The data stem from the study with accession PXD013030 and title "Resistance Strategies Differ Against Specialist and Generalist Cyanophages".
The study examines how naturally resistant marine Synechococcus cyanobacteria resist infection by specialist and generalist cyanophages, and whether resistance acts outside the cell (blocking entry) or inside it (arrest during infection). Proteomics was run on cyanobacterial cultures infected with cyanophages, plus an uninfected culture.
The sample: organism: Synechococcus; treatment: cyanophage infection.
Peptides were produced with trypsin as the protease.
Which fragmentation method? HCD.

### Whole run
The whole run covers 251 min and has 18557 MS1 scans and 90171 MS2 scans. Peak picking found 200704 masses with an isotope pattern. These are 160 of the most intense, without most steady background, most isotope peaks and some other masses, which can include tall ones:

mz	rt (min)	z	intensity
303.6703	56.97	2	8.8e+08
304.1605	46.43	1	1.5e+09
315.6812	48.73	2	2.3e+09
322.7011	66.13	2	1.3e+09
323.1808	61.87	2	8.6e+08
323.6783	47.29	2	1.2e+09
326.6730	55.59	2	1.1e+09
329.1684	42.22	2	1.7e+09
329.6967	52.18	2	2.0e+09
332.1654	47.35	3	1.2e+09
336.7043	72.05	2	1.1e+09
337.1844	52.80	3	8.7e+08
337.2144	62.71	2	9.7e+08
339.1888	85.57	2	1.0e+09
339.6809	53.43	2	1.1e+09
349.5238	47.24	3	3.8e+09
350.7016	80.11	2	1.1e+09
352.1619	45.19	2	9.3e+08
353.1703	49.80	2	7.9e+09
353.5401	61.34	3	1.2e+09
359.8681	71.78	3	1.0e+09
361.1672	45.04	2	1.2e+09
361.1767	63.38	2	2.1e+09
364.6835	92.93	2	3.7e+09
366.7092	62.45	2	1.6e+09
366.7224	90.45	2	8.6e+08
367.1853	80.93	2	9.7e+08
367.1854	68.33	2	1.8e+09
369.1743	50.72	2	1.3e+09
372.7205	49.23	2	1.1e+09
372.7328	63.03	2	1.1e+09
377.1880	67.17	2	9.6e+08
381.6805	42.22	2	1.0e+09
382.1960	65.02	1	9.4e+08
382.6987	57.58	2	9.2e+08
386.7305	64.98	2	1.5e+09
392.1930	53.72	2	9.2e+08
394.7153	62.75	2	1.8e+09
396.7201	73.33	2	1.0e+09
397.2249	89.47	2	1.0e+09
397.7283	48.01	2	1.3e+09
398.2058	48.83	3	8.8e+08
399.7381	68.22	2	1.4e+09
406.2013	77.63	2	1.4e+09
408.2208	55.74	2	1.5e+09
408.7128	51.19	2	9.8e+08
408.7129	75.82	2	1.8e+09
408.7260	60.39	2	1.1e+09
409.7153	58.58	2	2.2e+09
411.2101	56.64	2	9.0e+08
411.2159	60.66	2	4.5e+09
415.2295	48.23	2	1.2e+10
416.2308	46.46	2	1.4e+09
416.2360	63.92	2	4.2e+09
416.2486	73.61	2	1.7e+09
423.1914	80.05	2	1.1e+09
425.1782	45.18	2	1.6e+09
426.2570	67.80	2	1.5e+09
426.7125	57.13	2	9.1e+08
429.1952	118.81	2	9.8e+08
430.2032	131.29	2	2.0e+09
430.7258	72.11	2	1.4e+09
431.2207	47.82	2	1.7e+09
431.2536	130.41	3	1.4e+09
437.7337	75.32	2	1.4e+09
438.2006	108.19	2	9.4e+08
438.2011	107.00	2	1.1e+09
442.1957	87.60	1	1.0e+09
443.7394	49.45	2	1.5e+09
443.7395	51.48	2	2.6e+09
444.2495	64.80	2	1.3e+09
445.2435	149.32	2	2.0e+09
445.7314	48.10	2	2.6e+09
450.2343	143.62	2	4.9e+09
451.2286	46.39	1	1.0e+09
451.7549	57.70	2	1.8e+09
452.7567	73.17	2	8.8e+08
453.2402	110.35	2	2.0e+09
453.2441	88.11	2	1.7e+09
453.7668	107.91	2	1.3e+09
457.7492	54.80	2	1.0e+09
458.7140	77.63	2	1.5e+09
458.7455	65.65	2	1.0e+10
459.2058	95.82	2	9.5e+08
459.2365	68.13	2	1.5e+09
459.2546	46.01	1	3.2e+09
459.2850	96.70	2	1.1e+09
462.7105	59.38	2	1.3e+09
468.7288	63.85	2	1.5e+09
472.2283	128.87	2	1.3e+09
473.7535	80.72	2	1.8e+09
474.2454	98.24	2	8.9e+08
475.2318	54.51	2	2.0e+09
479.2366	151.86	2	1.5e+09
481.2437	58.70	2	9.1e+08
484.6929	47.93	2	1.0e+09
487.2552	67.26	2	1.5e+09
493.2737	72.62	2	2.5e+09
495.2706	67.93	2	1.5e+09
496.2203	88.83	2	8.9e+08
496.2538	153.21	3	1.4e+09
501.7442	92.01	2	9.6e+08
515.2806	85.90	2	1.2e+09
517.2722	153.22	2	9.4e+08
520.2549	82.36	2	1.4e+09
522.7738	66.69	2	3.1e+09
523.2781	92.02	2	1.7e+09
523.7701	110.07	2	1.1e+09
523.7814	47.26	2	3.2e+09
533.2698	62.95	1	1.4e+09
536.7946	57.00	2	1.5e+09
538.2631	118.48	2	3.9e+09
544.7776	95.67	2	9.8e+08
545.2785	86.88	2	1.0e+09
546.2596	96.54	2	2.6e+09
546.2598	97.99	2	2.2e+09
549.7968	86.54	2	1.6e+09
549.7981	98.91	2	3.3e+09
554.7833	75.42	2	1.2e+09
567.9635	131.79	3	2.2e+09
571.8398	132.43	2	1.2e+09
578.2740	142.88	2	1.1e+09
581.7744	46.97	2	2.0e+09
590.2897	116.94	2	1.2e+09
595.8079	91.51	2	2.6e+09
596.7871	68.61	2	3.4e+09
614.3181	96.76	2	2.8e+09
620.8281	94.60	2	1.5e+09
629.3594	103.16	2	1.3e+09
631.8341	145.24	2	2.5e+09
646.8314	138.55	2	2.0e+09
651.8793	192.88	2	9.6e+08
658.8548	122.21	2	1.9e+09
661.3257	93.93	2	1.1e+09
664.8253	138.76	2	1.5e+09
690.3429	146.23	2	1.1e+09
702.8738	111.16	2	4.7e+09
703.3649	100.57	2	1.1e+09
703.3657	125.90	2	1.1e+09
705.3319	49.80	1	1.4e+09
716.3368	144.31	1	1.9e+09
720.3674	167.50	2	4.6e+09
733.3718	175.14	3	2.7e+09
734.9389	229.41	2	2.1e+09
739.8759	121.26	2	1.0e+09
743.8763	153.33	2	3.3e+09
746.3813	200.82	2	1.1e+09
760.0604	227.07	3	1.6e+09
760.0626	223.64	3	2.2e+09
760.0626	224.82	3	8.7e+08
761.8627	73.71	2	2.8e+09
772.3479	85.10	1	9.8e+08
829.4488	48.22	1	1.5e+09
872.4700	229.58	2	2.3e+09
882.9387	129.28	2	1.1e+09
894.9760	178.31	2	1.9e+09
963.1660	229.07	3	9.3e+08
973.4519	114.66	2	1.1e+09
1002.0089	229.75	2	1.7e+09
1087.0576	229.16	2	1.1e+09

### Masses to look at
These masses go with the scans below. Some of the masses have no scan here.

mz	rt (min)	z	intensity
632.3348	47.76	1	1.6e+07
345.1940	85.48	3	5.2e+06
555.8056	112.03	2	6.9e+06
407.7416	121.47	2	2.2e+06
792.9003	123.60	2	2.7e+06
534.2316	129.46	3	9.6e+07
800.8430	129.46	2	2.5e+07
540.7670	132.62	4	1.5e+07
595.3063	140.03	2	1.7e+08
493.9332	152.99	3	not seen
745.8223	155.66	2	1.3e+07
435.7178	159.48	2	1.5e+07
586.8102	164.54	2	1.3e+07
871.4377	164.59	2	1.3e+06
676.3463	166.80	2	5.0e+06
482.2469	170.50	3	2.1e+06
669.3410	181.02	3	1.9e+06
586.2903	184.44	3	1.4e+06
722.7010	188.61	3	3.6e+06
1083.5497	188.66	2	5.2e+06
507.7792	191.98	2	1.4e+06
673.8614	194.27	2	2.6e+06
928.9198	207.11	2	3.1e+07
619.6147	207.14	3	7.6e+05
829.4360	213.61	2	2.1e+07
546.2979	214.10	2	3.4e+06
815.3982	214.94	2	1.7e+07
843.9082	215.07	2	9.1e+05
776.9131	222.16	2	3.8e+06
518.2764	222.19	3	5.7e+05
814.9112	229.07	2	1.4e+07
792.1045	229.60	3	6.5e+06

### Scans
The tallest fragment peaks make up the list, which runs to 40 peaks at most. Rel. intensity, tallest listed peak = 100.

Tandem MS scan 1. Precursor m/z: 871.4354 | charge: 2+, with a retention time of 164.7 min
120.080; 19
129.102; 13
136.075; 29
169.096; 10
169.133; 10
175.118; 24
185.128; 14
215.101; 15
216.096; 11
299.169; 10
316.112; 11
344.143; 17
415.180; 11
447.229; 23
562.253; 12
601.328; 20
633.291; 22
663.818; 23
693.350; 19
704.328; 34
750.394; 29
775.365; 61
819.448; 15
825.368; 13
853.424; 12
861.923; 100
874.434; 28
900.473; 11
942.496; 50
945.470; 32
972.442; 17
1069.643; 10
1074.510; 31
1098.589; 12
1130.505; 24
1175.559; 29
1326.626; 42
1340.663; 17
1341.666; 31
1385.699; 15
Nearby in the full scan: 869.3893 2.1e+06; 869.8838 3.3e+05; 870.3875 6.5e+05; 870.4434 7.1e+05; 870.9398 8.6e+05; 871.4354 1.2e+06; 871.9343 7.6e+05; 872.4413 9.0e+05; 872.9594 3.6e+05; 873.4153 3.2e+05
Proposed peptides: no confident match

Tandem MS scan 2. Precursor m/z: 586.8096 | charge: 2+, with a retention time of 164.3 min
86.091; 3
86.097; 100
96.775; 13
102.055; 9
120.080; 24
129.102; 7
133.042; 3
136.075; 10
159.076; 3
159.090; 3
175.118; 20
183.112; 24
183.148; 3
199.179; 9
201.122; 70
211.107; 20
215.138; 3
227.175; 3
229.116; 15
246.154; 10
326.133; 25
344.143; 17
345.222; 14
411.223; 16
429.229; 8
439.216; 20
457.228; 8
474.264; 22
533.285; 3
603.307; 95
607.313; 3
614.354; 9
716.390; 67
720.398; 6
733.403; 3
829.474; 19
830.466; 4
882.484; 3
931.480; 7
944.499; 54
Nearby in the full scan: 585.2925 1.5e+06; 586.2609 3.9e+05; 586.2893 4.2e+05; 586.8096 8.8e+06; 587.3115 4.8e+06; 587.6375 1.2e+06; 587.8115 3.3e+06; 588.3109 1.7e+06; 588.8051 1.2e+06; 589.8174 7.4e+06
Proposed peptides:
1. EVDLIEEVAR - confident, 99%
Assigned peaks:
m/z 86.097: Imm-L/I
m/z 102.055: a1
m/z 175.118: y1
m/z 199.179: LI-28 internal
m/z 201.122: a2
m/z 211.107: b2-18
m/z 227.175: LI internal
m/z 229.116: b2
m/z 246.154: y2
m/z 326.133: b3-18
m/z 344.143: b3
m/z 345.222: y3
m/z 429.229: a4
m/z 439.216: b4-18
m/z 457.228: b4
m/z 474.264: y4
m/z 603.307: y5
m/z 716.390: y6
m/z 829.474: y7
m/z 944.499: y8

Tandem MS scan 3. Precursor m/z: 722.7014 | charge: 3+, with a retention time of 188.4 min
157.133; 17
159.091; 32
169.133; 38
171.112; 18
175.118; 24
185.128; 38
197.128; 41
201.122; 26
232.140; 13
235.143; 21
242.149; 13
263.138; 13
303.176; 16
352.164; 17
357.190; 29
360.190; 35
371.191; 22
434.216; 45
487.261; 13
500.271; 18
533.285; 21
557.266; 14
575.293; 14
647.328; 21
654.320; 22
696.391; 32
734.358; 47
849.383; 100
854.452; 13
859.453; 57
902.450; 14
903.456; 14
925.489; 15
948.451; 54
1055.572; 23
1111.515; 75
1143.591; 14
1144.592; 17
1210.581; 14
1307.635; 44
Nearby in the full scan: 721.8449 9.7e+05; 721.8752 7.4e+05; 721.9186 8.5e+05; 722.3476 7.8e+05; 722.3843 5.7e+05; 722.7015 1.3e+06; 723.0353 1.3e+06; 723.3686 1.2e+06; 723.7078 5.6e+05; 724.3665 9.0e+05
Proposed peptides:
1. IAVTDPVYPVYVDSNVMAGR - confident, 99%
Assigned peaks:
m/z 157.133: a2
m/z 169.133: PV-28 internal
m/z 171.112: AV internal
m/z 175.118: y1
m/z 185.128: b2
m/z 197.128: PV internal
m/z 201.122: VT internal
m/z 232.140: y2
m/z 235.143: VY-28 internal
m/z 263.138: VY internal
m/z 303.176: y3
m/z 360.190: PVY internal
m/z 434.216: y4
m/z 500.271: b5
m/z 533.285: y5
m/z 647.328: y6
m/z 654.320: y12^2+
m/z 696.391: b7
m/z 734.358: y7
m/z 849.383: y8
m/z 859.453: b8
m/z 948.451: y9
m/z 1055.572: b10
m/z 1111.515: y10
m/z 1210.581: y11
m/z 1307.635: y12

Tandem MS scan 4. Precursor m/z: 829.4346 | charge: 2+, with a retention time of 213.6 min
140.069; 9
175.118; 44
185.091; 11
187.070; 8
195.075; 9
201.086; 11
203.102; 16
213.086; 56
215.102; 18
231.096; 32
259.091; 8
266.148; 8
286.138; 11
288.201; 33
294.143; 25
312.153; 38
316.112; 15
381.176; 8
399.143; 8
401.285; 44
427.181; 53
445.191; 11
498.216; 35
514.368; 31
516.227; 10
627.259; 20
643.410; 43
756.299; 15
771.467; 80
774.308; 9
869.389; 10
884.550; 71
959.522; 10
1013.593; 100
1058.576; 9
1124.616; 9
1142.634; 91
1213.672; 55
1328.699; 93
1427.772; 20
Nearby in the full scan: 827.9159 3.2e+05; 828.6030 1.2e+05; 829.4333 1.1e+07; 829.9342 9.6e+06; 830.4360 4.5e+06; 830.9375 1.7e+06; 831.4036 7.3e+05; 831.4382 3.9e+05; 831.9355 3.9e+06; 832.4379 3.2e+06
Proposed peptides:
1. ETLDAQ(deam)DLQELLIR - possible, 50%
2. ETLDADQ(deam)LQELLIR - possible, 45%
Assigned peaks, assuming the first:
m/z 175.118: y1
m/z 187.070: DA internal
m/z 201.086: AQ(deam) internal
m/z 203.102: a2
m/z 213.086: b2-18
m/z 231.096: b2
m/z 288.201: y2
m/z 316.112: DAQ(deam) internal
m/z 401.285: y3
m/z 514.368: y4
m/z 643.410: y5
m/z 756.299: b7-18
m/z 771.467: y6
m/z 774.308: b7
m/z 869.389: b8-18
m/z 884.550: y7
m/z 1427.772: y12

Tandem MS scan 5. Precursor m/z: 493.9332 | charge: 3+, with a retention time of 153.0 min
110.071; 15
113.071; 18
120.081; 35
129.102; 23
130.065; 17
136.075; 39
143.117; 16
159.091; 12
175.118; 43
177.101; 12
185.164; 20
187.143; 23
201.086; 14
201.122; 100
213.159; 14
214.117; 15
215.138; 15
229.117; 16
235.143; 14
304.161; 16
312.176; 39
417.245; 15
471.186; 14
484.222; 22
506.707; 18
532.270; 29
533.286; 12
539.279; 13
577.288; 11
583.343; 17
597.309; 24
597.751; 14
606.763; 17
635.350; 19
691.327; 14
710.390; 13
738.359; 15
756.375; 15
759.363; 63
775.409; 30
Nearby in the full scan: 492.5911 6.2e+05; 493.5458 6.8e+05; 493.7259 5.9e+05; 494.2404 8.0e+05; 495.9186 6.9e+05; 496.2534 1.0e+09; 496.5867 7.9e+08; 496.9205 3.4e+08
Proposed peptides:
1. LTAEVQQLLGDHR - possible, 50%
2. ITAEVQQLLGDHR - possible, 50%
Assigned peaks, assuming the first:
m/z 110.071: Imm-H
m/z 175.118: y1
m/z 187.143: a2
m/z 215.138: b2
m/z 312.176: y2
m/z 484.222: y4
m/z 533.286: y9^2+
m/z 597.309: y5
m/z 710.390: y6

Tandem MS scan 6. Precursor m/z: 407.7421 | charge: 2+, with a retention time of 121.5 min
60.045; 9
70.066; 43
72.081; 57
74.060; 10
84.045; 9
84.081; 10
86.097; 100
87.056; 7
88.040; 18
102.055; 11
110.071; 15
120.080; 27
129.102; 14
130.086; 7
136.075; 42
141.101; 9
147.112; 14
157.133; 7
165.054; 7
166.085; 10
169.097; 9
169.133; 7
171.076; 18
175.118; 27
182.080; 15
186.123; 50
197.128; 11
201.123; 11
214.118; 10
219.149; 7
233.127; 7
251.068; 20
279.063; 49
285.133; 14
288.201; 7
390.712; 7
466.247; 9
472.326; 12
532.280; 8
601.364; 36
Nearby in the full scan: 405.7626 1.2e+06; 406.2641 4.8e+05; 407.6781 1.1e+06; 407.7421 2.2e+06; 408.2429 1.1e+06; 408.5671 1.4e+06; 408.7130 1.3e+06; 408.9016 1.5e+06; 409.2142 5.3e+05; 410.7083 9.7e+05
Proposed peptides:
1. NVEALLR - probable, 95%
Assigned peaks:
m/z 72.081: Imm-V
m/z 84.045: Imm-E-18
m/z 86.097: Imm-L/I
m/z 87.056: a1
m/z 102.055: Imm-E
m/z 175.118: y1
m/z 186.123: a2
m/z 214.118: b2
m/z 288.201: y2
m/z 472.326: y4
m/z 601.364: y5

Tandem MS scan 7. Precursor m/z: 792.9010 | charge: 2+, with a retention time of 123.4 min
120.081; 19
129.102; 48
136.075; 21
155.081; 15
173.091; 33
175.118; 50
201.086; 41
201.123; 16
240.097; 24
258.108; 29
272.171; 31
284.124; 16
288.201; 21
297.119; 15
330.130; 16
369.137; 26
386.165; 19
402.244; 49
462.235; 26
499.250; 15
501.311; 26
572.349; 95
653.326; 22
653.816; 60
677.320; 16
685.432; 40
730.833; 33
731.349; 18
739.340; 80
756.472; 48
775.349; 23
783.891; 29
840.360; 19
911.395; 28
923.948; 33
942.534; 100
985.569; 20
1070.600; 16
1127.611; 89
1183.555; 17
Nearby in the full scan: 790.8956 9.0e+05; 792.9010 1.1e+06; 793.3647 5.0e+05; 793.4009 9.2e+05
Proposed peptides:
1. AEEQGQGEAIAVNLR - confident, 99%
Assigned peaks:
m/z 173.091: a2
m/z 175.118: y1
m/z 201.086: b2
m/z 240.097: EQ-18 internal
m/z 258.108: EQ internal
m/z 288.201: y2
m/z 330.130: b3
m/z 386.165: QGEA internal
m/z 402.244: y3
m/z 501.311: y4
m/z 572.349: y5
m/z 685.432: y6
m/z 756.472: y7
m/z 783.891: precursor-18^2+
m/z 942.534: y9
m/z 1070.600: y10
m/z 1127.611: y11
m/z 1183.555: b12

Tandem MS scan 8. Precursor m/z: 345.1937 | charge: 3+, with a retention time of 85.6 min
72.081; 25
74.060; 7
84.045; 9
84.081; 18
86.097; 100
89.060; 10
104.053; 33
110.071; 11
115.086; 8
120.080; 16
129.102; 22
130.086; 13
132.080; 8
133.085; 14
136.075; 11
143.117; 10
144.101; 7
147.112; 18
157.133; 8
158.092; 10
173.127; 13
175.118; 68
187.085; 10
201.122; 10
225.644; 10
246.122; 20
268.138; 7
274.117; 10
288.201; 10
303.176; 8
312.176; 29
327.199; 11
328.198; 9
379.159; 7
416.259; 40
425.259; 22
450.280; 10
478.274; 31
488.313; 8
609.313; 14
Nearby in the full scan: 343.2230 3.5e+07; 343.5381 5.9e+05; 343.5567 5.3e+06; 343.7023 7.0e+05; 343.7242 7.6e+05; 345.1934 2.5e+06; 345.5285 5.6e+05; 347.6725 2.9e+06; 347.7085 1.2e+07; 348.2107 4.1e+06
Proposed peptides:
1. (pyro)-QRPIMIHR - confident, 98%
Assigned peaks:
m/z 84.045: a1
m/z 86.097: Imm-L/I
m/z 104.053: Imm-M
m/z 110.071: Imm-H
m/z 158.092: y1-17
m/z 175.118: y1
m/z 268.138: b2
m/z 312.176: y2
m/z 425.259: y3
m/z 450.280: a4
m/z 478.274: b4
m/z 609.313: b5

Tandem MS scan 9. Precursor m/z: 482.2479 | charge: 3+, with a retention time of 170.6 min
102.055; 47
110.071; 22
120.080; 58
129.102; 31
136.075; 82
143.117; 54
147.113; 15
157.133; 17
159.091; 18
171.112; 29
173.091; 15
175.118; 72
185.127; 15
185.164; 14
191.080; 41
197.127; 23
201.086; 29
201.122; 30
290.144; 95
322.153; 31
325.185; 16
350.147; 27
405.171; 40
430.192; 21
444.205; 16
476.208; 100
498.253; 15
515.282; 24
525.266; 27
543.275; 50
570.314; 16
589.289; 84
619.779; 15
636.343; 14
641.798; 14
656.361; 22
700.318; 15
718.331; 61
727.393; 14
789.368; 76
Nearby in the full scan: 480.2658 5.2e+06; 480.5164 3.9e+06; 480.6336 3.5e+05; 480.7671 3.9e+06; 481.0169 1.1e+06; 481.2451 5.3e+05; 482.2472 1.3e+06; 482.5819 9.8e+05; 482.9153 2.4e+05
Proposed peptides:
1. IGSGEVIAELADDR - confident, 99%
Assigned peaks:
m/z 102.055: Imm-E
m/z 143.117: a2
m/z 157.133: IA-28 internal
m/z 171.112: b2
m/z 173.091: AE-28 internal
m/z 175.118: y1
m/z 185.127: IA internal
m/z 201.086: AE internal
m/z 290.144: y2
m/z 405.171: y3
m/z 444.205: b5
m/z 476.208: y4
m/z 515.282: a6
m/z 525.266: b6-18
m/z 543.275: b6
m/z 589.289: y5
m/z 656.361: b7
m/z 700.318: y6-18
m/z 718.331: y6
m/z 727.393: b8
m/z 789.368: y7

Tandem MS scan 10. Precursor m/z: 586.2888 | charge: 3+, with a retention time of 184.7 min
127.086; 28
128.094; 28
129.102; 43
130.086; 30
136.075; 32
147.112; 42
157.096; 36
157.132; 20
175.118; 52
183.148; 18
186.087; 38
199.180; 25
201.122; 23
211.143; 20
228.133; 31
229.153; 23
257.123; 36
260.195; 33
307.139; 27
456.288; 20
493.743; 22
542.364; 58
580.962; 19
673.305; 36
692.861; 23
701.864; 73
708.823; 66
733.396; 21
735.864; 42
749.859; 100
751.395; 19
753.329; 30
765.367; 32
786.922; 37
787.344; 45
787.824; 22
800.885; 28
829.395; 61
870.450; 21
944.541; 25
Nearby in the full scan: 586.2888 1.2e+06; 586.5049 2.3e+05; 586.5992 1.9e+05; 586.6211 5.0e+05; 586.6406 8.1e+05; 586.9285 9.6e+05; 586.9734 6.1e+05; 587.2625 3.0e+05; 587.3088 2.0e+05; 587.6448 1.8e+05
Proposed peptides:
1. VGALAC(cam)WEHYNPLAR - confident, 99%
Assigned peaks:
m/z 129.102: a2
m/z 136.075: Imm-Y
m/z 157.096: b2
m/z 175.118: y1
m/z 228.133: b3
m/z 456.288: y4
m/z 673.305: y10^2+
m/z 708.823: y11^2+
m/z 733.396: y6
m/z 765.367: y12^2+
m/z 800.885: y13^2+
m/z 829.395: y14^2+
m/z 870.450: y7

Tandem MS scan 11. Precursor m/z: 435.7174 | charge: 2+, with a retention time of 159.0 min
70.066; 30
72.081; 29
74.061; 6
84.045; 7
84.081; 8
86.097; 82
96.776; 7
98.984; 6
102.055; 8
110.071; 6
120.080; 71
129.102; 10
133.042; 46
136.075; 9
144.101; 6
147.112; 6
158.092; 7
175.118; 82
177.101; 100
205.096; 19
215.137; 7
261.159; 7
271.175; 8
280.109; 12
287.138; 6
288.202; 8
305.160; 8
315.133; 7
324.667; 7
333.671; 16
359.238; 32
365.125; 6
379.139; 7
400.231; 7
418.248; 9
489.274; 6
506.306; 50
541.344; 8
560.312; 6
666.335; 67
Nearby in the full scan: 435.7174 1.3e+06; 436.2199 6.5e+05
Proposed peptides:
1. GFC(cam)FALR - probable, 95%
Assigned peaks:
m/z 86.097: Imm-L/I
m/z 120.080: Imm-F
m/z 133.042: Imm-C(cam)
m/z 158.092: y1-17
m/z 175.118: y1
m/z 177.101: a2
m/z 205.096: b2
m/z 271.175: y2-17
m/z 288.202: y2
m/z 333.671: y5^2+
m/z 359.238: y3
m/z 365.125: b3
m/z 379.139: C(cam)FA internal
m/z 489.274: y4-17
m/z 506.306: y4
m/z 666.335: y5

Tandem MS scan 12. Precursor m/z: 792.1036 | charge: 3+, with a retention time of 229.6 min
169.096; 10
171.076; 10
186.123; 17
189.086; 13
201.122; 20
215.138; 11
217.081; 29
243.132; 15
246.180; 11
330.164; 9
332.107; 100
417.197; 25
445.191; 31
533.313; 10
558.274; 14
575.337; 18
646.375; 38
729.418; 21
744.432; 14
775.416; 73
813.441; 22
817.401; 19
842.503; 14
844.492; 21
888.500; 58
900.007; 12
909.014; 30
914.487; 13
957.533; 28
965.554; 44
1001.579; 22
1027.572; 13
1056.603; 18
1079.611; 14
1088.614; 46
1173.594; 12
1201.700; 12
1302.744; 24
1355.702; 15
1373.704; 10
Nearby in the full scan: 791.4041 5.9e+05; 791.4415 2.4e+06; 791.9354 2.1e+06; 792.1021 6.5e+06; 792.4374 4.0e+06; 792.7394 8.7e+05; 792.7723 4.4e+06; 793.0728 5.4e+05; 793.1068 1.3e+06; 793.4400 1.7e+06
Proposed peptides:
1. TDEILESLK(cam)SLSLLEASELVK - unlikely, 30%
Assigned peaks:
m/z 189.086: a2
m/z 217.081: b2
m/z 246.180: y2
m/z 330.164: LES internal
m/z 575.337: y5
m/z 646.375: y6
m/z 775.416: y7
m/z 888.500: y8
m/z 1001.579: y9
m/z 1079.611: y19^2+
m/z 1088.614: y10
m/z 1173.594: b10
m/z 1201.700: y11
m/z 1355.702: b12-18
m/z 1373.704: b12

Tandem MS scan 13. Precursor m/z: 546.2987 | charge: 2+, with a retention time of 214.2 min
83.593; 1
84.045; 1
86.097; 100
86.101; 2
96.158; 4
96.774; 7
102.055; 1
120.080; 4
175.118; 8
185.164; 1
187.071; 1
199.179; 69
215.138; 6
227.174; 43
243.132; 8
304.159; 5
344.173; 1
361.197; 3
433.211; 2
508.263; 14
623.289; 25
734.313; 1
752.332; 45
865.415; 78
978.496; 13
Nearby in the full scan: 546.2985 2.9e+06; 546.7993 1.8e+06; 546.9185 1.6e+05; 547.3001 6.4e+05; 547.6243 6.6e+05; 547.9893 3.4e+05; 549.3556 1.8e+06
Proposed peptides:
1. LLIEDFWR - confident, 99%
Assigned peaks:
m/z 84.045: Imm-E-18
m/z 86.097: Imm-L/I
m/z 102.055: Imm-E
m/z 120.080: Imm-F
m/z 175.118: y1
m/z 199.179: a2
m/z 215.138: IE-28 internal
m/z 227.174: b2
m/z 243.132: IE internal
m/z 344.173: y2-17
m/z 361.197: y2
m/z 433.211: y6^2+
m/z 508.263: y3
m/z 623.289: y4
m/z 752.332: y5
m/z 865.415: y6
m/z 978.496: y7

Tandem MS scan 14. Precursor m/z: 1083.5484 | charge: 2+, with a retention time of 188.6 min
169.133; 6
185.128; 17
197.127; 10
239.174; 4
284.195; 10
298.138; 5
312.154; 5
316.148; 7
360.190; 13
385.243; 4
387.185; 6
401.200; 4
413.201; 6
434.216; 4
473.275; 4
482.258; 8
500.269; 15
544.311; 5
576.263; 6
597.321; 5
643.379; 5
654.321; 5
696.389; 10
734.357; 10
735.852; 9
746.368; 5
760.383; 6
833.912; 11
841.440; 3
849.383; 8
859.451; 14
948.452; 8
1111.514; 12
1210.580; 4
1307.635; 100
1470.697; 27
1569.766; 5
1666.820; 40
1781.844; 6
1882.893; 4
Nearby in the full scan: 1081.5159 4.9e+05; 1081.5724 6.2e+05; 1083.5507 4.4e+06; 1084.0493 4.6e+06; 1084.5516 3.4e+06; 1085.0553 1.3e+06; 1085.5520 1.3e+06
Same neutral mass as scan 3, in a different charge state and at about the same time. The peaks in common include scan 3's y4, y7, y8, y9, y10, y11, y12 and y12^2+.
Proposed peptides:
1. IAVTDPVYPVYVDSNVMAGR - confident, 99%
Assigned peaks:
m/z 169.133: PV-28 internal
m/z 185.128: b2
m/z 197.127: PV internal
m/z 284.195: b3
m/z 298.138: VTD-18 internal
m/z 312.154: DPV internal
m/z 316.148: VTD internal
m/z 360.190: PVY internal
m/z 385.243: b4
m/z 387.185: AVTD internal
m/z 413.201: VTDP internal
m/z 434.216: y4
m/z 482.258: b5-18
m/z 500.269: b5
m/z 597.321: b6
m/z 654.321: y12^2+
m/z 696.389: b7
m/z 734.357: y7
m/z 735.852: y13^2+
m/z 833.912: y15^2+
m/z 841.440: b8-18
m/z 849.383: y8
m/z 859.451: b8
m/z 948.452: y9
m/z 1111.514: y10
m/z 1210.580: y11
m/z 1307.635: y12
m/z 1470.697: y13
m/z 1569.766: y14
m/z 1666.820: y15
m/z 1781.844: y16
m/z 1882.893: y17

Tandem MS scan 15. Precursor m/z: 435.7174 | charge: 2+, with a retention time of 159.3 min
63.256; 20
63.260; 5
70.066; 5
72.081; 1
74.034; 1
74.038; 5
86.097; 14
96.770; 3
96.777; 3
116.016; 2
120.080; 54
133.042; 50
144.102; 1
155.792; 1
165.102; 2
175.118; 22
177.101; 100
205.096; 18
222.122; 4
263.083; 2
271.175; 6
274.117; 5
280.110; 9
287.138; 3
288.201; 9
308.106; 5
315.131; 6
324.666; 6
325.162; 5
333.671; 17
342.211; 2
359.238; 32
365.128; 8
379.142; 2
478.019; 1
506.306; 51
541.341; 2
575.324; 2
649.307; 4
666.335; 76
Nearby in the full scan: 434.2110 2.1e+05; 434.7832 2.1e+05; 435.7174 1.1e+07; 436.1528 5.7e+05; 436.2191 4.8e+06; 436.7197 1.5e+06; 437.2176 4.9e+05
The same precursor as scan 11 and at about the same time. The peaks in common include scan 11's b2, b3, y1, y2, y3, y4, y5 and y5^2+.
Proposed peptides:
1. GFC(cam)FALR - confident, 99%
Assigned peaks:
m/z 86.097: Imm-L/I
m/z 120.080: Imm-F
m/z 133.042: Imm-C(cam)
m/z 175.118: y1
m/z 177.101: a2
m/z 205.096: b2
m/z 271.175: y2-17
m/z 280.110: FC(cam)-28 internal
m/z 288.201: y2
m/z 308.106: FC(cam) internal
m/z 333.671: y5^2+
m/z 342.211: y3-17
m/z 359.238: y3
m/z 365.128: b3
m/z 379.142: C(cam)FA internal
m/z 506.306: y4
m/z 649.307: y5-17
m/z 666.335: y5

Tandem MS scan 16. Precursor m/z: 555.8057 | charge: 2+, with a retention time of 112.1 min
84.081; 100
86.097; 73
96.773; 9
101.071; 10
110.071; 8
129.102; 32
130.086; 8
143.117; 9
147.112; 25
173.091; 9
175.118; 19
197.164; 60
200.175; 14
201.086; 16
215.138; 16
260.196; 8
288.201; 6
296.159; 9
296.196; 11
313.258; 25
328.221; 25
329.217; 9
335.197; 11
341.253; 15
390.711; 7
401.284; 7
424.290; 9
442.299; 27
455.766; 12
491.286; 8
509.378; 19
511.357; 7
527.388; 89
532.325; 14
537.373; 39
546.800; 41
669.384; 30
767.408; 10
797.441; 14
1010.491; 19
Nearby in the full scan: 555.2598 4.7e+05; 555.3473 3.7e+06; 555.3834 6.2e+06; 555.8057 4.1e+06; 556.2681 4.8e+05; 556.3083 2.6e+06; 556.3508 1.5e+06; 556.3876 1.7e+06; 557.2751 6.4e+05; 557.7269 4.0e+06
Proposed peptides:
1. EALQHMIIR - confident, 99%
Assigned peaks:
m/z 86.097: Imm-L/I
m/z 101.071: Imm-Q
m/z 110.071: Imm-H
m/z 173.091: a2
m/z 175.118: y1
m/z 201.086: b2
m/z 288.201: y2
m/z 296.159: b3-18
m/z 335.197: y5^2+
m/z 390.711: y6-17^2+
m/z 401.284: y3
m/z 455.766: y7^2+
m/z 491.286: y8^2+
m/z 532.325: y4
m/z 546.800: precursor-18^2+
m/z 669.384: y5
m/z 797.441: y6

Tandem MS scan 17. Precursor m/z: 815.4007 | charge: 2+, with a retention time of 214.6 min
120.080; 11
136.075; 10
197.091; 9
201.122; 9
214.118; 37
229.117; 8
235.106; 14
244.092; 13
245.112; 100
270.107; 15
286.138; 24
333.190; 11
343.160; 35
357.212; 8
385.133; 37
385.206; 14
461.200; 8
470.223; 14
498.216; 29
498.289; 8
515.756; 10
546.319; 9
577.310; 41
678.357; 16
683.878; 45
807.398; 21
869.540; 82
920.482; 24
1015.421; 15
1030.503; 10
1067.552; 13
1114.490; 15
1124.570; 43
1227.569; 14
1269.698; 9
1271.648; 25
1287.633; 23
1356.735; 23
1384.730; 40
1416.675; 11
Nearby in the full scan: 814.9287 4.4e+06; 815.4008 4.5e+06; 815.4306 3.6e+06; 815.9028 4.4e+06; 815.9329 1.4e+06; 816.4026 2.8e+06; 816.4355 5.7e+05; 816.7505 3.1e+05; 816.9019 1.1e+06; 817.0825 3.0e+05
Proposed peptides:
1. VNEYGFIETPFWK - confident, 99%
Assigned peaks:
m/z 120.080: Imm-F
m/z 136.075: Imm-Y
m/z 197.091: b2-17
m/z 214.118: b2
m/z 333.190: y2
m/z 343.160: b3
m/z 577.310: y4
m/z 678.357: y5
m/z 807.398: y6
m/z 920.482: y7
m/z 1067.552: y8
m/z 1124.570: y9
m/z 1287.633: y10
m/z 1416.675: y11

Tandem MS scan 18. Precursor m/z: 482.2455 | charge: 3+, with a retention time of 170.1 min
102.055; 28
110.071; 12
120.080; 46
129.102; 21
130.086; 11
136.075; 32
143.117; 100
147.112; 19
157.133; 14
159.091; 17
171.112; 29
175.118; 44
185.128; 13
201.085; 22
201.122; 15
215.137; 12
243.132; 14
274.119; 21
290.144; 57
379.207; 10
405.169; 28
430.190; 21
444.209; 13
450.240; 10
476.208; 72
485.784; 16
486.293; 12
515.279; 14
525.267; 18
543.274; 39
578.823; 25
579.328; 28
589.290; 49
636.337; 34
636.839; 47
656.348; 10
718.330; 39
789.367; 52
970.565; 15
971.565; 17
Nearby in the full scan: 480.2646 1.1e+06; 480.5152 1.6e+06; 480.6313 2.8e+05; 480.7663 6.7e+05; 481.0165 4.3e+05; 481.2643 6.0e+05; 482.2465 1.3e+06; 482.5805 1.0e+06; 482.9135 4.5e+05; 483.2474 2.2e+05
Same precursor as scan 9 and at about the same time. The peaks in common include scan 9's b6, y1, y2, y3, y4, y5, y6 and y7.
Proposed peptides:
1. IGSGEVIAELADDR - confident, 99%
Assigned peaks:
m/z 102.055: Imm-E
m/z 143.117: a2
m/z 157.133: IA-28 internal
m/z 171.112: b2
m/z 175.118: y1
m/z 185.128: IA internal
m/z 201.085: AE internal
m/z 215.137: EL-28 internal
m/z 243.132: EL internal
m/z 290.144: y2
m/z 405.169: y3
m/z 444.209: b5
m/z 476.208: y4
m/z 515.279: a6
m/z 525.267: b6-18
m/z 543.274: b6
m/z 589.290: y5
m/z 718.330: y6
m/z 789.367: y7

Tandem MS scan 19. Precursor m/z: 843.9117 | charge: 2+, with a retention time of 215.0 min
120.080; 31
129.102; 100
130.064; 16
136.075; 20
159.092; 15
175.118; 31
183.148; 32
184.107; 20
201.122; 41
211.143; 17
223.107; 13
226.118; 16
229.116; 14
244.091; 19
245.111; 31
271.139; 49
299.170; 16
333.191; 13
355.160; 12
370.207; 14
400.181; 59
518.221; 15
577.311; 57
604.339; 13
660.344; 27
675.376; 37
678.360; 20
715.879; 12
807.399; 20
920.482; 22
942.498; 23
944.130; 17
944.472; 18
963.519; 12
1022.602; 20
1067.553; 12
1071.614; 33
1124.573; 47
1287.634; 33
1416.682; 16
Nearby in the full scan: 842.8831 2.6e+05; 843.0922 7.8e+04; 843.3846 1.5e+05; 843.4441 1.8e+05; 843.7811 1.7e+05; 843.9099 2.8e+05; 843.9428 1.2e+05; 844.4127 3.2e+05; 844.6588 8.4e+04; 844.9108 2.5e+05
Relative to scan 17, the neutral mass is about 57.02 Da heavier. The peaks in common include that scan's y4, y5, y6, y7, y8, y9, y10 and y11. Shifted by that mass: that scan's b2 to 271.139, b3 to 400.181.
Proposed peptides:
1. (cam)-VNEYGFIETPFWK - likely, 70%
Assigned peaks:
m/z 120.080: Imm-F
m/z 129.102: a1
m/z 136.075: Imm-Y
m/z 159.092: Imm-W
m/z 244.091: NE internal
m/z 271.139: b2
m/z 333.191: y2
m/z 400.181: b3
m/z 577.311: y4
m/z 660.344: y5-18
m/z 678.360: y5
m/z 807.399: y6
m/z 920.482: y7
m/z 1067.553: y8
m/z 1124.573: y9
m/z 1287.634: y10
m/z 1416.682: y11

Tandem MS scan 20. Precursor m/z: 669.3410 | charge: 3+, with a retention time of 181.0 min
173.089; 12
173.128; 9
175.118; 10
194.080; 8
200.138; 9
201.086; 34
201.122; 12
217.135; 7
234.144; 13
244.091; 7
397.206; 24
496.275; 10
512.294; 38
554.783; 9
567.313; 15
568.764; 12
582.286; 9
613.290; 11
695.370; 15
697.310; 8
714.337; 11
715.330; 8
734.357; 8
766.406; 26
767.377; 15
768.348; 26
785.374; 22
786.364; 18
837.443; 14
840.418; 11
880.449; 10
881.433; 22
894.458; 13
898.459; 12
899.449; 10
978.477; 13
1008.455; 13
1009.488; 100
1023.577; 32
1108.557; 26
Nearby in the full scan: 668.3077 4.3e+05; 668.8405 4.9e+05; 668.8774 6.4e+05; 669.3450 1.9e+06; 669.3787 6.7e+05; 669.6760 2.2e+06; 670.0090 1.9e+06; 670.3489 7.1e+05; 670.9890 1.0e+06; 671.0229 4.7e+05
Proposed peptides: unknown

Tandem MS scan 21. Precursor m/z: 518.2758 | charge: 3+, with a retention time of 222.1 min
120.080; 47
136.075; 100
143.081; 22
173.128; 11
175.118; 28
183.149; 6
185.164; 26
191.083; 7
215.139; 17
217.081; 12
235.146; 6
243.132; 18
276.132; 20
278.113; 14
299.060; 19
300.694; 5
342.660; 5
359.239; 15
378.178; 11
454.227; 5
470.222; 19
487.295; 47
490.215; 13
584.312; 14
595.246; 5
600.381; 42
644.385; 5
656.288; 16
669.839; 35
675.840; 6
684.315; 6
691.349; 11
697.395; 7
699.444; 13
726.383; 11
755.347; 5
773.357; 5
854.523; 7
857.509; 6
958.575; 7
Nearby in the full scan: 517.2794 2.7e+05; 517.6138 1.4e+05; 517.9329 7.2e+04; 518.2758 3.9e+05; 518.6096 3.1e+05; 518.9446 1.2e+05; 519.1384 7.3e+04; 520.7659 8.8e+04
Proposed peptides:
1. SMYNVTSAVIQALR - confident, 99%
Assigned peaks:
m/z 136.075: Imm-Y
m/z 175.118: y1
m/z 191.083: a2
m/z 278.113: YN internal
m/z 300.694: y5^2+
m/z 359.239: y3
m/z 487.295: y4
m/z 595.246: b5
m/z 600.381: y5
m/z 699.444: y6
m/z 857.509: y8
m/z 958.575: y9

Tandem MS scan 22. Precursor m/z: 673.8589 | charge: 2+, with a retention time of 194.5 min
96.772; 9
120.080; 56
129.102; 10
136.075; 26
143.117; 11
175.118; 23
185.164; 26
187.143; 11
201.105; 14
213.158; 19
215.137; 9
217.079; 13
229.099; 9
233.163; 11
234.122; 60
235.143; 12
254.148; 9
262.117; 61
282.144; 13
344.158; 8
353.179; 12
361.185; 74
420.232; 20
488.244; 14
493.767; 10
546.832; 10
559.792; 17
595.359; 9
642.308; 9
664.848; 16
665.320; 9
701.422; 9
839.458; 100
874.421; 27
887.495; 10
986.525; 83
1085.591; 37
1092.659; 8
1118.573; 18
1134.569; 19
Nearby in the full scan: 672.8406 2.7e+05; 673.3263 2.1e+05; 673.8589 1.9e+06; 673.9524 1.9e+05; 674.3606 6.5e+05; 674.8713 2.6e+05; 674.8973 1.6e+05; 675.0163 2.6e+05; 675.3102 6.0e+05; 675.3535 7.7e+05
Proposed peptides:
1. NFVFPEEVLPR - likely, 75%
Assigned peaks:
m/z 120.080: Imm-F
m/z 175.118: y1
m/z 185.164: VL-28 internal
m/z 213.158: VL internal
m/z 234.122: a2
m/z 262.117: b2
m/z 344.158: b3-17
m/z 361.185: b3
m/z 420.232: y7^2+
m/z 493.767: y8^2+
m/z 595.359: y5-18
m/z 664.848: precursor-18^2+
m/z 839.458: y7
m/z 986.525: y8
m/z 1085.591: y9

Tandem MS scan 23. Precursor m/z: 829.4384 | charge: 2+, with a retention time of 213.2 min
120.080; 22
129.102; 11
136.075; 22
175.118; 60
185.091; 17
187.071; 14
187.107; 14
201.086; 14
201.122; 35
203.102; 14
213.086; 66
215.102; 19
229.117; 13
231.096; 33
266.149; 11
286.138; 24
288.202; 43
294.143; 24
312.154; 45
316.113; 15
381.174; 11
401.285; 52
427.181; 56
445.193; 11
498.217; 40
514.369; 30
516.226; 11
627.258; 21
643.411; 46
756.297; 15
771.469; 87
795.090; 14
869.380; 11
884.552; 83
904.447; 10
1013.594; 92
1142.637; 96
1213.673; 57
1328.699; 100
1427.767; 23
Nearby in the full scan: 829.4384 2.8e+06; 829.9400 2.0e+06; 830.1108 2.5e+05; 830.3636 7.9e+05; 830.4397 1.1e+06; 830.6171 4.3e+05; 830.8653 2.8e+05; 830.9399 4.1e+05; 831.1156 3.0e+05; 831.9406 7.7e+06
Proposed peptides:
1. ETLDAQ(deam)DLQELLIR - possible, 45%
2. ETLDAQDLQELLIR at M+1 - unlikely, 35%
3. ETLDADQ(deam)LQELLIR - unlikely, 15%
Assigned peaks, assuming the first:
m/z 175.118: y1
m/z 187.071: DA internal
m/z 201.086: AQ(deam) internal
m/z 201.122: LD-28 internal
m/z 203.102: a2
m/z 213.086: b2-18
m/z 229.117: LD internal
m/z 231.096: b2
m/z 288.202: y2
m/z 316.113: DAQ(deam) internal
m/z 401.285: y3
m/z 514.369: y4
m/z 643.411: y5
m/z 756.297: b7-18
m/z 771.469: y6
m/z 869.380: b8-18
m/z 884.552: y7
m/z 1427.767: y12

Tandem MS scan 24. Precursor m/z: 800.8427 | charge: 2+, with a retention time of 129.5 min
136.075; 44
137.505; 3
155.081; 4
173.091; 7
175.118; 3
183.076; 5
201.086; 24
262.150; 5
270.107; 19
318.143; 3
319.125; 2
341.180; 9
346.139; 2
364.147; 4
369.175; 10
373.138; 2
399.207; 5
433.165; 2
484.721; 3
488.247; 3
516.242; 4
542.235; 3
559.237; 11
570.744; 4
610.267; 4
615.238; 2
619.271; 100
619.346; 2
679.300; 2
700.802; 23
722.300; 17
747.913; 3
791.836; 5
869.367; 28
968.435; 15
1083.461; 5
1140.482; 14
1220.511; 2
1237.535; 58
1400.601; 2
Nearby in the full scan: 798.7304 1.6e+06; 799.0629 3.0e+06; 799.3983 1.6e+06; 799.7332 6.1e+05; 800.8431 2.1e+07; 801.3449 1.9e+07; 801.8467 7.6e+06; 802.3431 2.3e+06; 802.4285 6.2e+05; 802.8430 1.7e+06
Proposed peptides:
1. EAYPGDVFYC(cam)HSR - confident, 99%
Assigned peaks:
m/z 136.075: Imm-Y
m/z 155.081: PG internal
m/z 173.091: a2
m/z 175.118: y1
m/z 183.076: b2-18
m/z 201.086: b2
m/z 262.150: y2
m/z 270.107: PGD internal
m/z 318.143: YPG internal
m/z 346.139: b3-18
m/z 364.147: b3
m/z 369.175: PGDV internal
m/z 399.207: y3
m/z 484.721: y7^2+
m/z 516.242: PGDVF internal
m/z 542.235: y8^2+
m/z 559.237: y4
m/z 570.744: y9^2+
m/z 610.267: y10-18^2+
m/z 615.238: b6-18
m/z 619.271: y10^2+
m/z 700.802: y11^2+
m/z 722.300: y5
m/z 791.836: precursor-18^2+
m/z 869.367: y6
m/z 968.435: y7
m/z 1083.461: y8
m/z 1140.482: y9
m/z 1220.511: y10-17
m/z 1237.535: y10
m/z 1400.601: y11

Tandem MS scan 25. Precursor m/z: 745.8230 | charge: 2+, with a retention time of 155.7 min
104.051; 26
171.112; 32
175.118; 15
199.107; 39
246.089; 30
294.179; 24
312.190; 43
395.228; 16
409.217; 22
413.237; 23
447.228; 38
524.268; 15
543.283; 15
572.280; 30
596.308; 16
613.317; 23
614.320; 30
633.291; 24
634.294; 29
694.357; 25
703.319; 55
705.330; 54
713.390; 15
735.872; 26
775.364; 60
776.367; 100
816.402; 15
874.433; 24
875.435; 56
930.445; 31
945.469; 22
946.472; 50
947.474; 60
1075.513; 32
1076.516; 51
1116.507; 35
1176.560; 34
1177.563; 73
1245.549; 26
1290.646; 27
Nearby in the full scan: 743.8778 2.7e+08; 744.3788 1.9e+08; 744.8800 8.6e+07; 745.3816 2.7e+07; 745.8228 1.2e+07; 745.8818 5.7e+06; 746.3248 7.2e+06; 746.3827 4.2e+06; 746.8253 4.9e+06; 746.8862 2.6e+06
Proposed peptides:
1. MNEGENIM(ox)YFAR - possible, 50%
2. MNEGENLM(ox)YFAR - possible, 50%
Assigned peaks, assuming the first:
m/z 104.051: Imm-M
m/z 175.118: y1
m/z 246.089: b2
m/z 703.319: y5
m/z 816.402: y6
m/z 930.445: y7
m/z 1116.507: y9
m/z 1245.549: y10

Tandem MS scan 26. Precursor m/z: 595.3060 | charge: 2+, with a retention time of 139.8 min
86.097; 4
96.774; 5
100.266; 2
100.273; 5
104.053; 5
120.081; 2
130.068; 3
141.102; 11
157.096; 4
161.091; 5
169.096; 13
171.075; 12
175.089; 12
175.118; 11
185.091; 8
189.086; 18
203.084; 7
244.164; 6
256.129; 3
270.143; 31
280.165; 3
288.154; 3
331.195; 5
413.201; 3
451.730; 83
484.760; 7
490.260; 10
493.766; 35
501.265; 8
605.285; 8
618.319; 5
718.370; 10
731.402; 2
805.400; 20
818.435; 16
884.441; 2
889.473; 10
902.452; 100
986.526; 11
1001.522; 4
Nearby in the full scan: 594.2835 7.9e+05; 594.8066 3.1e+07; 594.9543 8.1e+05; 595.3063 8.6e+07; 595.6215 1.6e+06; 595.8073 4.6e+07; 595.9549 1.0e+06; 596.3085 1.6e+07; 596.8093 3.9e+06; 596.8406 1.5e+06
Proposed peptides:
1. TSVPSIDSIDR - confident, 99%
Assigned peaks:
m/z 86.097: Imm-L/I
m/z 157.096: PS-28 internal
m/z 161.091: a2
m/z 171.075: b2-18
m/z 175.118: y1
m/z 185.091: PS internal
m/z 189.086: b2
m/z 270.143: b3-18
m/z 288.154: b3
m/z 413.201: PSID internal
m/z 451.730: y8^2+
m/z 490.260: y4
m/z 501.265: y9^2+
m/z 605.285: y5
m/z 718.370: y6
m/z 805.400: y7
m/z 884.441: y8-18
m/z 902.452: y8
m/z 1001.522: y9

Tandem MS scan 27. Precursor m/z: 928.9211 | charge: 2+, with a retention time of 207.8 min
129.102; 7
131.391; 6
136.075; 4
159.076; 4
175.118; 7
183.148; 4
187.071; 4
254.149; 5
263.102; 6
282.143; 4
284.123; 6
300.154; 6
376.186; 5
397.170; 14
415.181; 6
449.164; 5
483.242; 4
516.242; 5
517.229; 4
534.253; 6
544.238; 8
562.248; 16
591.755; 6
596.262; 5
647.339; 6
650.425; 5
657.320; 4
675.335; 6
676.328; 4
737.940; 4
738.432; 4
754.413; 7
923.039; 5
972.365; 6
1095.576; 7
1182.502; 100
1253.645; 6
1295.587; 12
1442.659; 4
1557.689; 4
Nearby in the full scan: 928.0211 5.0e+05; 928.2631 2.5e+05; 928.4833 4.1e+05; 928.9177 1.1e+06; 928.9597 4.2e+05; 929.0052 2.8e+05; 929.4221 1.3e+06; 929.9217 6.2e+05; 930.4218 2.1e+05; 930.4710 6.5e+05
Proposed peptides:
1. EGIDFLPLTC(cam)DYEER - confident, 99%
Assigned peaks:
m/z 136.075: Imm-Y
m/z 159.076: a2
m/z 175.118: y1
m/z 187.071: b2
m/z 263.102: DF internal
m/z 282.143: b3-18
m/z 300.154: b3
m/z 376.186: IDF internal
m/z 397.170: b4-18
m/z 415.181: b4
m/z 534.253: a5
m/z 544.238: b5-18
m/z 562.248: b5
m/z 591.755: y9^2+
m/z 596.262: y4
m/z 647.339: a6
m/z 657.320: b6-18
m/z 675.335: b6
m/z 972.365: y7
m/z 1182.502: y9
m/z 1295.587: y10
m/z 1442.659: y11
m/z 1557.689: y12

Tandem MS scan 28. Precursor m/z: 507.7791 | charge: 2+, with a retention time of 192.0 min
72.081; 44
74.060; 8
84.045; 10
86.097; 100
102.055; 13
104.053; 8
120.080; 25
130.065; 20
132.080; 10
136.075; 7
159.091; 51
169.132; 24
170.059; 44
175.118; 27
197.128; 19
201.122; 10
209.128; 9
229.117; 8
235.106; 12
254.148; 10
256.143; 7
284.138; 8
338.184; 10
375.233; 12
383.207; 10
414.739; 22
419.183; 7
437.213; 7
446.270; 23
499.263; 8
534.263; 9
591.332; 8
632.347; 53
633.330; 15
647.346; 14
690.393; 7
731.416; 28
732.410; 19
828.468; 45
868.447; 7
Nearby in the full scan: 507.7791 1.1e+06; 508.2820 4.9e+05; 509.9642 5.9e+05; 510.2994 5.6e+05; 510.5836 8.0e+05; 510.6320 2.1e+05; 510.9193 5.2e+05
Proposed peptides:
1. WPVWASLR - confident, 99%
Assigned peaks:
m/z 72.081: Imm-V
m/z 86.097: Imm-L/I
m/z 159.091: Imm-W
m/z 169.132: PV-28 internal
m/z 175.118: y1
m/z 197.128: PV internal
m/z 201.122: SL internal
m/z 256.143: a2
m/z 284.138: b2
m/z 375.233: y3
m/z 383.207: b3
m/z 414.739: y7^2+
m/z 446.270: y4
m/z 499.263: precursor-17^2+
m/z 632.347: y5
m/z 731.416: y6
m/z 828.468: y7

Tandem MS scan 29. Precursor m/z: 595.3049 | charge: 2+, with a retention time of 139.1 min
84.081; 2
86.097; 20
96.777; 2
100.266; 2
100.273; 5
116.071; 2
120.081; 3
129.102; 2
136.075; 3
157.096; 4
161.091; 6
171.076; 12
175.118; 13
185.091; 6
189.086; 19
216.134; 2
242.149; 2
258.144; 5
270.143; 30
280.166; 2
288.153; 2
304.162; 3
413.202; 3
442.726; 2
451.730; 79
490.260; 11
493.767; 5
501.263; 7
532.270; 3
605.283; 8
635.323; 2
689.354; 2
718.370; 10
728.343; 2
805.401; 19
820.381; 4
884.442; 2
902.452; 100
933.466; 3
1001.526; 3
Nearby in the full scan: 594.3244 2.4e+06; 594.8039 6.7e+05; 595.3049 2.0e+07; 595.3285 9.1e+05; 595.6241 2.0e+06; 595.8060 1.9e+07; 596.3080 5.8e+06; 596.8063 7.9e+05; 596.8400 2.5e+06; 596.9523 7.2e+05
Same precursor as scan 26. The peaks in common include scan 26's y4, y5, y6, y7, y8, y8^2+, y9 and y9^2+.
Proposed peptides:
1. TSVPSIDSIDR - confident, 99%
Assigned peaks:
m/z 86.097: Imm-L/I
m/z 157.096: PS-28 internal
m/z 161.091: a2
m/z 171.076: b2-18
m/z 175.118: y1
m/z 185.091: PS internal
m/z 189.086: b2
m/z 270.143: b3-18
m/z 288.153: b3
m/z 413.202: PSID internal
m/z 442.726: y8-18^2+
m/z 451.730: y8^2+
m/z 490.260: y4
m/z 501.263: y9^2+
m/z 605.283: y5
m/z 718.370: y6
m/z 805.401: y7
m/z 884.442: y8-18
m/z 902.452: y8
m/z 1001.526: y9

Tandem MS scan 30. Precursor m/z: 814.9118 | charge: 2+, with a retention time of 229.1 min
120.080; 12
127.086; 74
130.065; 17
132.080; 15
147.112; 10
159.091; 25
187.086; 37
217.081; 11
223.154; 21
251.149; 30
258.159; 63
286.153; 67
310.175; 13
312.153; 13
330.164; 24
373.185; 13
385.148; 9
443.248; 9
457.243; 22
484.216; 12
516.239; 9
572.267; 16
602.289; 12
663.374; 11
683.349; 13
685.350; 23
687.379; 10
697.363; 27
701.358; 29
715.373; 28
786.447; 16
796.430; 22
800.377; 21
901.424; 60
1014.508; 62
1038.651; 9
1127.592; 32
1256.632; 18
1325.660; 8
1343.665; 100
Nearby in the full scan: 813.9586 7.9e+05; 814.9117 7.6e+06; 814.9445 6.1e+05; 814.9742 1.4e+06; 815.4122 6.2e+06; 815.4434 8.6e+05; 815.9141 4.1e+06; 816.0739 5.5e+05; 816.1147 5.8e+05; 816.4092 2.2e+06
Proposed peptides:
1. VWSELLTDLDFYK - confident, 99%
Assigned peaks:
m/z 120.080: Imm-F
m/z 147.112: y1
m/z 159.091: Imm-W
m/z 217.081: SE internal
m/z 258.159: a2
m/z 286.153: b2
m/z 310.175: y2
m/z 312.153: SEL-18 internal
m/z 330.164: SEL internal
m/z 373.185: b3
m/z 443.248: SELL internal
m/z 457.243: y3
m/z 484.216: b4-18
m/z 516.239: WSEL internal
m/z 572.267: y4
m/z 685.350: y5
m/z 800.377: y6
m/z 901.424: y7
m/z 1014.508: y8
m/z 1127.592: y9
m/z 1256.632: y10
m/z 1325.660: y11-18
m/z 1343.665: y11

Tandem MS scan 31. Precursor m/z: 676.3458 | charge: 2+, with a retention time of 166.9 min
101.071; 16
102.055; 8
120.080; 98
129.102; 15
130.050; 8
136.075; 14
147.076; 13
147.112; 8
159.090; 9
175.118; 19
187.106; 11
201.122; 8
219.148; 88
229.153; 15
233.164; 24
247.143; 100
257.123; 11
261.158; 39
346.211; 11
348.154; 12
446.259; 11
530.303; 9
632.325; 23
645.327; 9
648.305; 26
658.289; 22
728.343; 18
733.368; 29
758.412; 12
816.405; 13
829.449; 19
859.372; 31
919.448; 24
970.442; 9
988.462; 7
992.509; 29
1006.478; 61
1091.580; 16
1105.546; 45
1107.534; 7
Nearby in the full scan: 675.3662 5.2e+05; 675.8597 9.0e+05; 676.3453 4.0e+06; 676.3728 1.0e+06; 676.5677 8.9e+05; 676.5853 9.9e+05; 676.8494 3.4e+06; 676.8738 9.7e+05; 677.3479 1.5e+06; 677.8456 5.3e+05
Proposed peptides:
1. VFVSWTGEALDK - confident, 99%
Assigned peaks:
m/z 102.055: Imm-E
m/z 120.080: Imm-F
m/z 129.102: y1-18
m/z 147.112: y1
m/z 159.090: Imm-W
m/z 187.106: VS internal
m/z 219.148: a2
m/z 247.143: b2
m/z 346.211: b3
m/z 446.259: y4
m/z 632.325: y6
m/z 733.368: y7
m/z 919.448: y8
m/z 988.462: y9-18
m/z 1006.478: y9
m/z 1105.546: y10

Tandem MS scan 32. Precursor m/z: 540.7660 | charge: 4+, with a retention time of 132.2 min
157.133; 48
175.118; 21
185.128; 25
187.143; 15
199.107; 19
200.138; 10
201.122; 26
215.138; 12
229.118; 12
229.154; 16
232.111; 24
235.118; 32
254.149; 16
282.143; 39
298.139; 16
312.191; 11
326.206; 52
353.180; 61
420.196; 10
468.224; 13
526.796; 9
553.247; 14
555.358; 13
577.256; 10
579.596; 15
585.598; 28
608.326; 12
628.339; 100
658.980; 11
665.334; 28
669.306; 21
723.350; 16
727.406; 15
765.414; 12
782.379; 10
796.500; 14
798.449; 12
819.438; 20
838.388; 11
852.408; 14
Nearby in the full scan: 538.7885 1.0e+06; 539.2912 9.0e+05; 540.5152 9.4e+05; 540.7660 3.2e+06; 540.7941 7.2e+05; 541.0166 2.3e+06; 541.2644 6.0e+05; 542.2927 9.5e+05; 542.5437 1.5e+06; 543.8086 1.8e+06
Proposed peptides: unassigned

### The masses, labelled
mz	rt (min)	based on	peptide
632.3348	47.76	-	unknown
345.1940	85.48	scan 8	(pyro)-QRPIMIHR
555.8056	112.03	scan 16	EALQHMIIR
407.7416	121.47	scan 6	NVEALLR
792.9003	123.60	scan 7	AEEQGQGEAIAVNLR
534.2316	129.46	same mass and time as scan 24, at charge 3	EAYPGDVFYC(cam)HSR
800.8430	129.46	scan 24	EAYPGDVFYC(cam)HSR
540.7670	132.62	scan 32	unknown
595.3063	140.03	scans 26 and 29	TSVPSIDSIDR
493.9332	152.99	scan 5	LTAEVQQLLGDHR (I or L uncertain)
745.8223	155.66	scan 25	MNEGENIM(ox)YFAR (I or L uncertain)
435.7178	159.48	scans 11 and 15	GFC(cam)FALR
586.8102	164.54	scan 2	EVDLIEEVAR
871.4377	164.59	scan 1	unknown
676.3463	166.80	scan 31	VFVSWTGEALDK
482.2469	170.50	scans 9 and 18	IGSGEVIAELADDR
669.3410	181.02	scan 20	unknown
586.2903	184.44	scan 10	VGALAC(cam)WEHYNPLAR
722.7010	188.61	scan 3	IAVTDPVYPVYVDSNVMAGR
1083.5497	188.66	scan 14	IAVTDPVYPVYVDSNVMAGR
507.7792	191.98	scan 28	WPVWASLR
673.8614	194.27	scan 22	NFVFPEEVLPR (uncertain)
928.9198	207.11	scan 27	EGIDFLPLTC(cam)DYEER
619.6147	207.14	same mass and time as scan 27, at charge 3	EGIDFLPLTC(cam)DYEER
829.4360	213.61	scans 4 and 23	ETLDAQ(deam)DLQELLIR (only a guess)
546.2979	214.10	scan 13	LLIEDFWR
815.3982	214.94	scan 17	VNEYGFIETPFWK
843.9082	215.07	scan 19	(cam)-VNEYGFIETPFWK (uncertain)
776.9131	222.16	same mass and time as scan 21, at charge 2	SMYNVTSAVIQALR
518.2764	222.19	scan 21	SMYNVTSAVIQALR
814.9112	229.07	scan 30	VWSELLTDLDFYK
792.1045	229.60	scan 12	TDEILESLK(cam)SLSLLEASELVK (only a guess)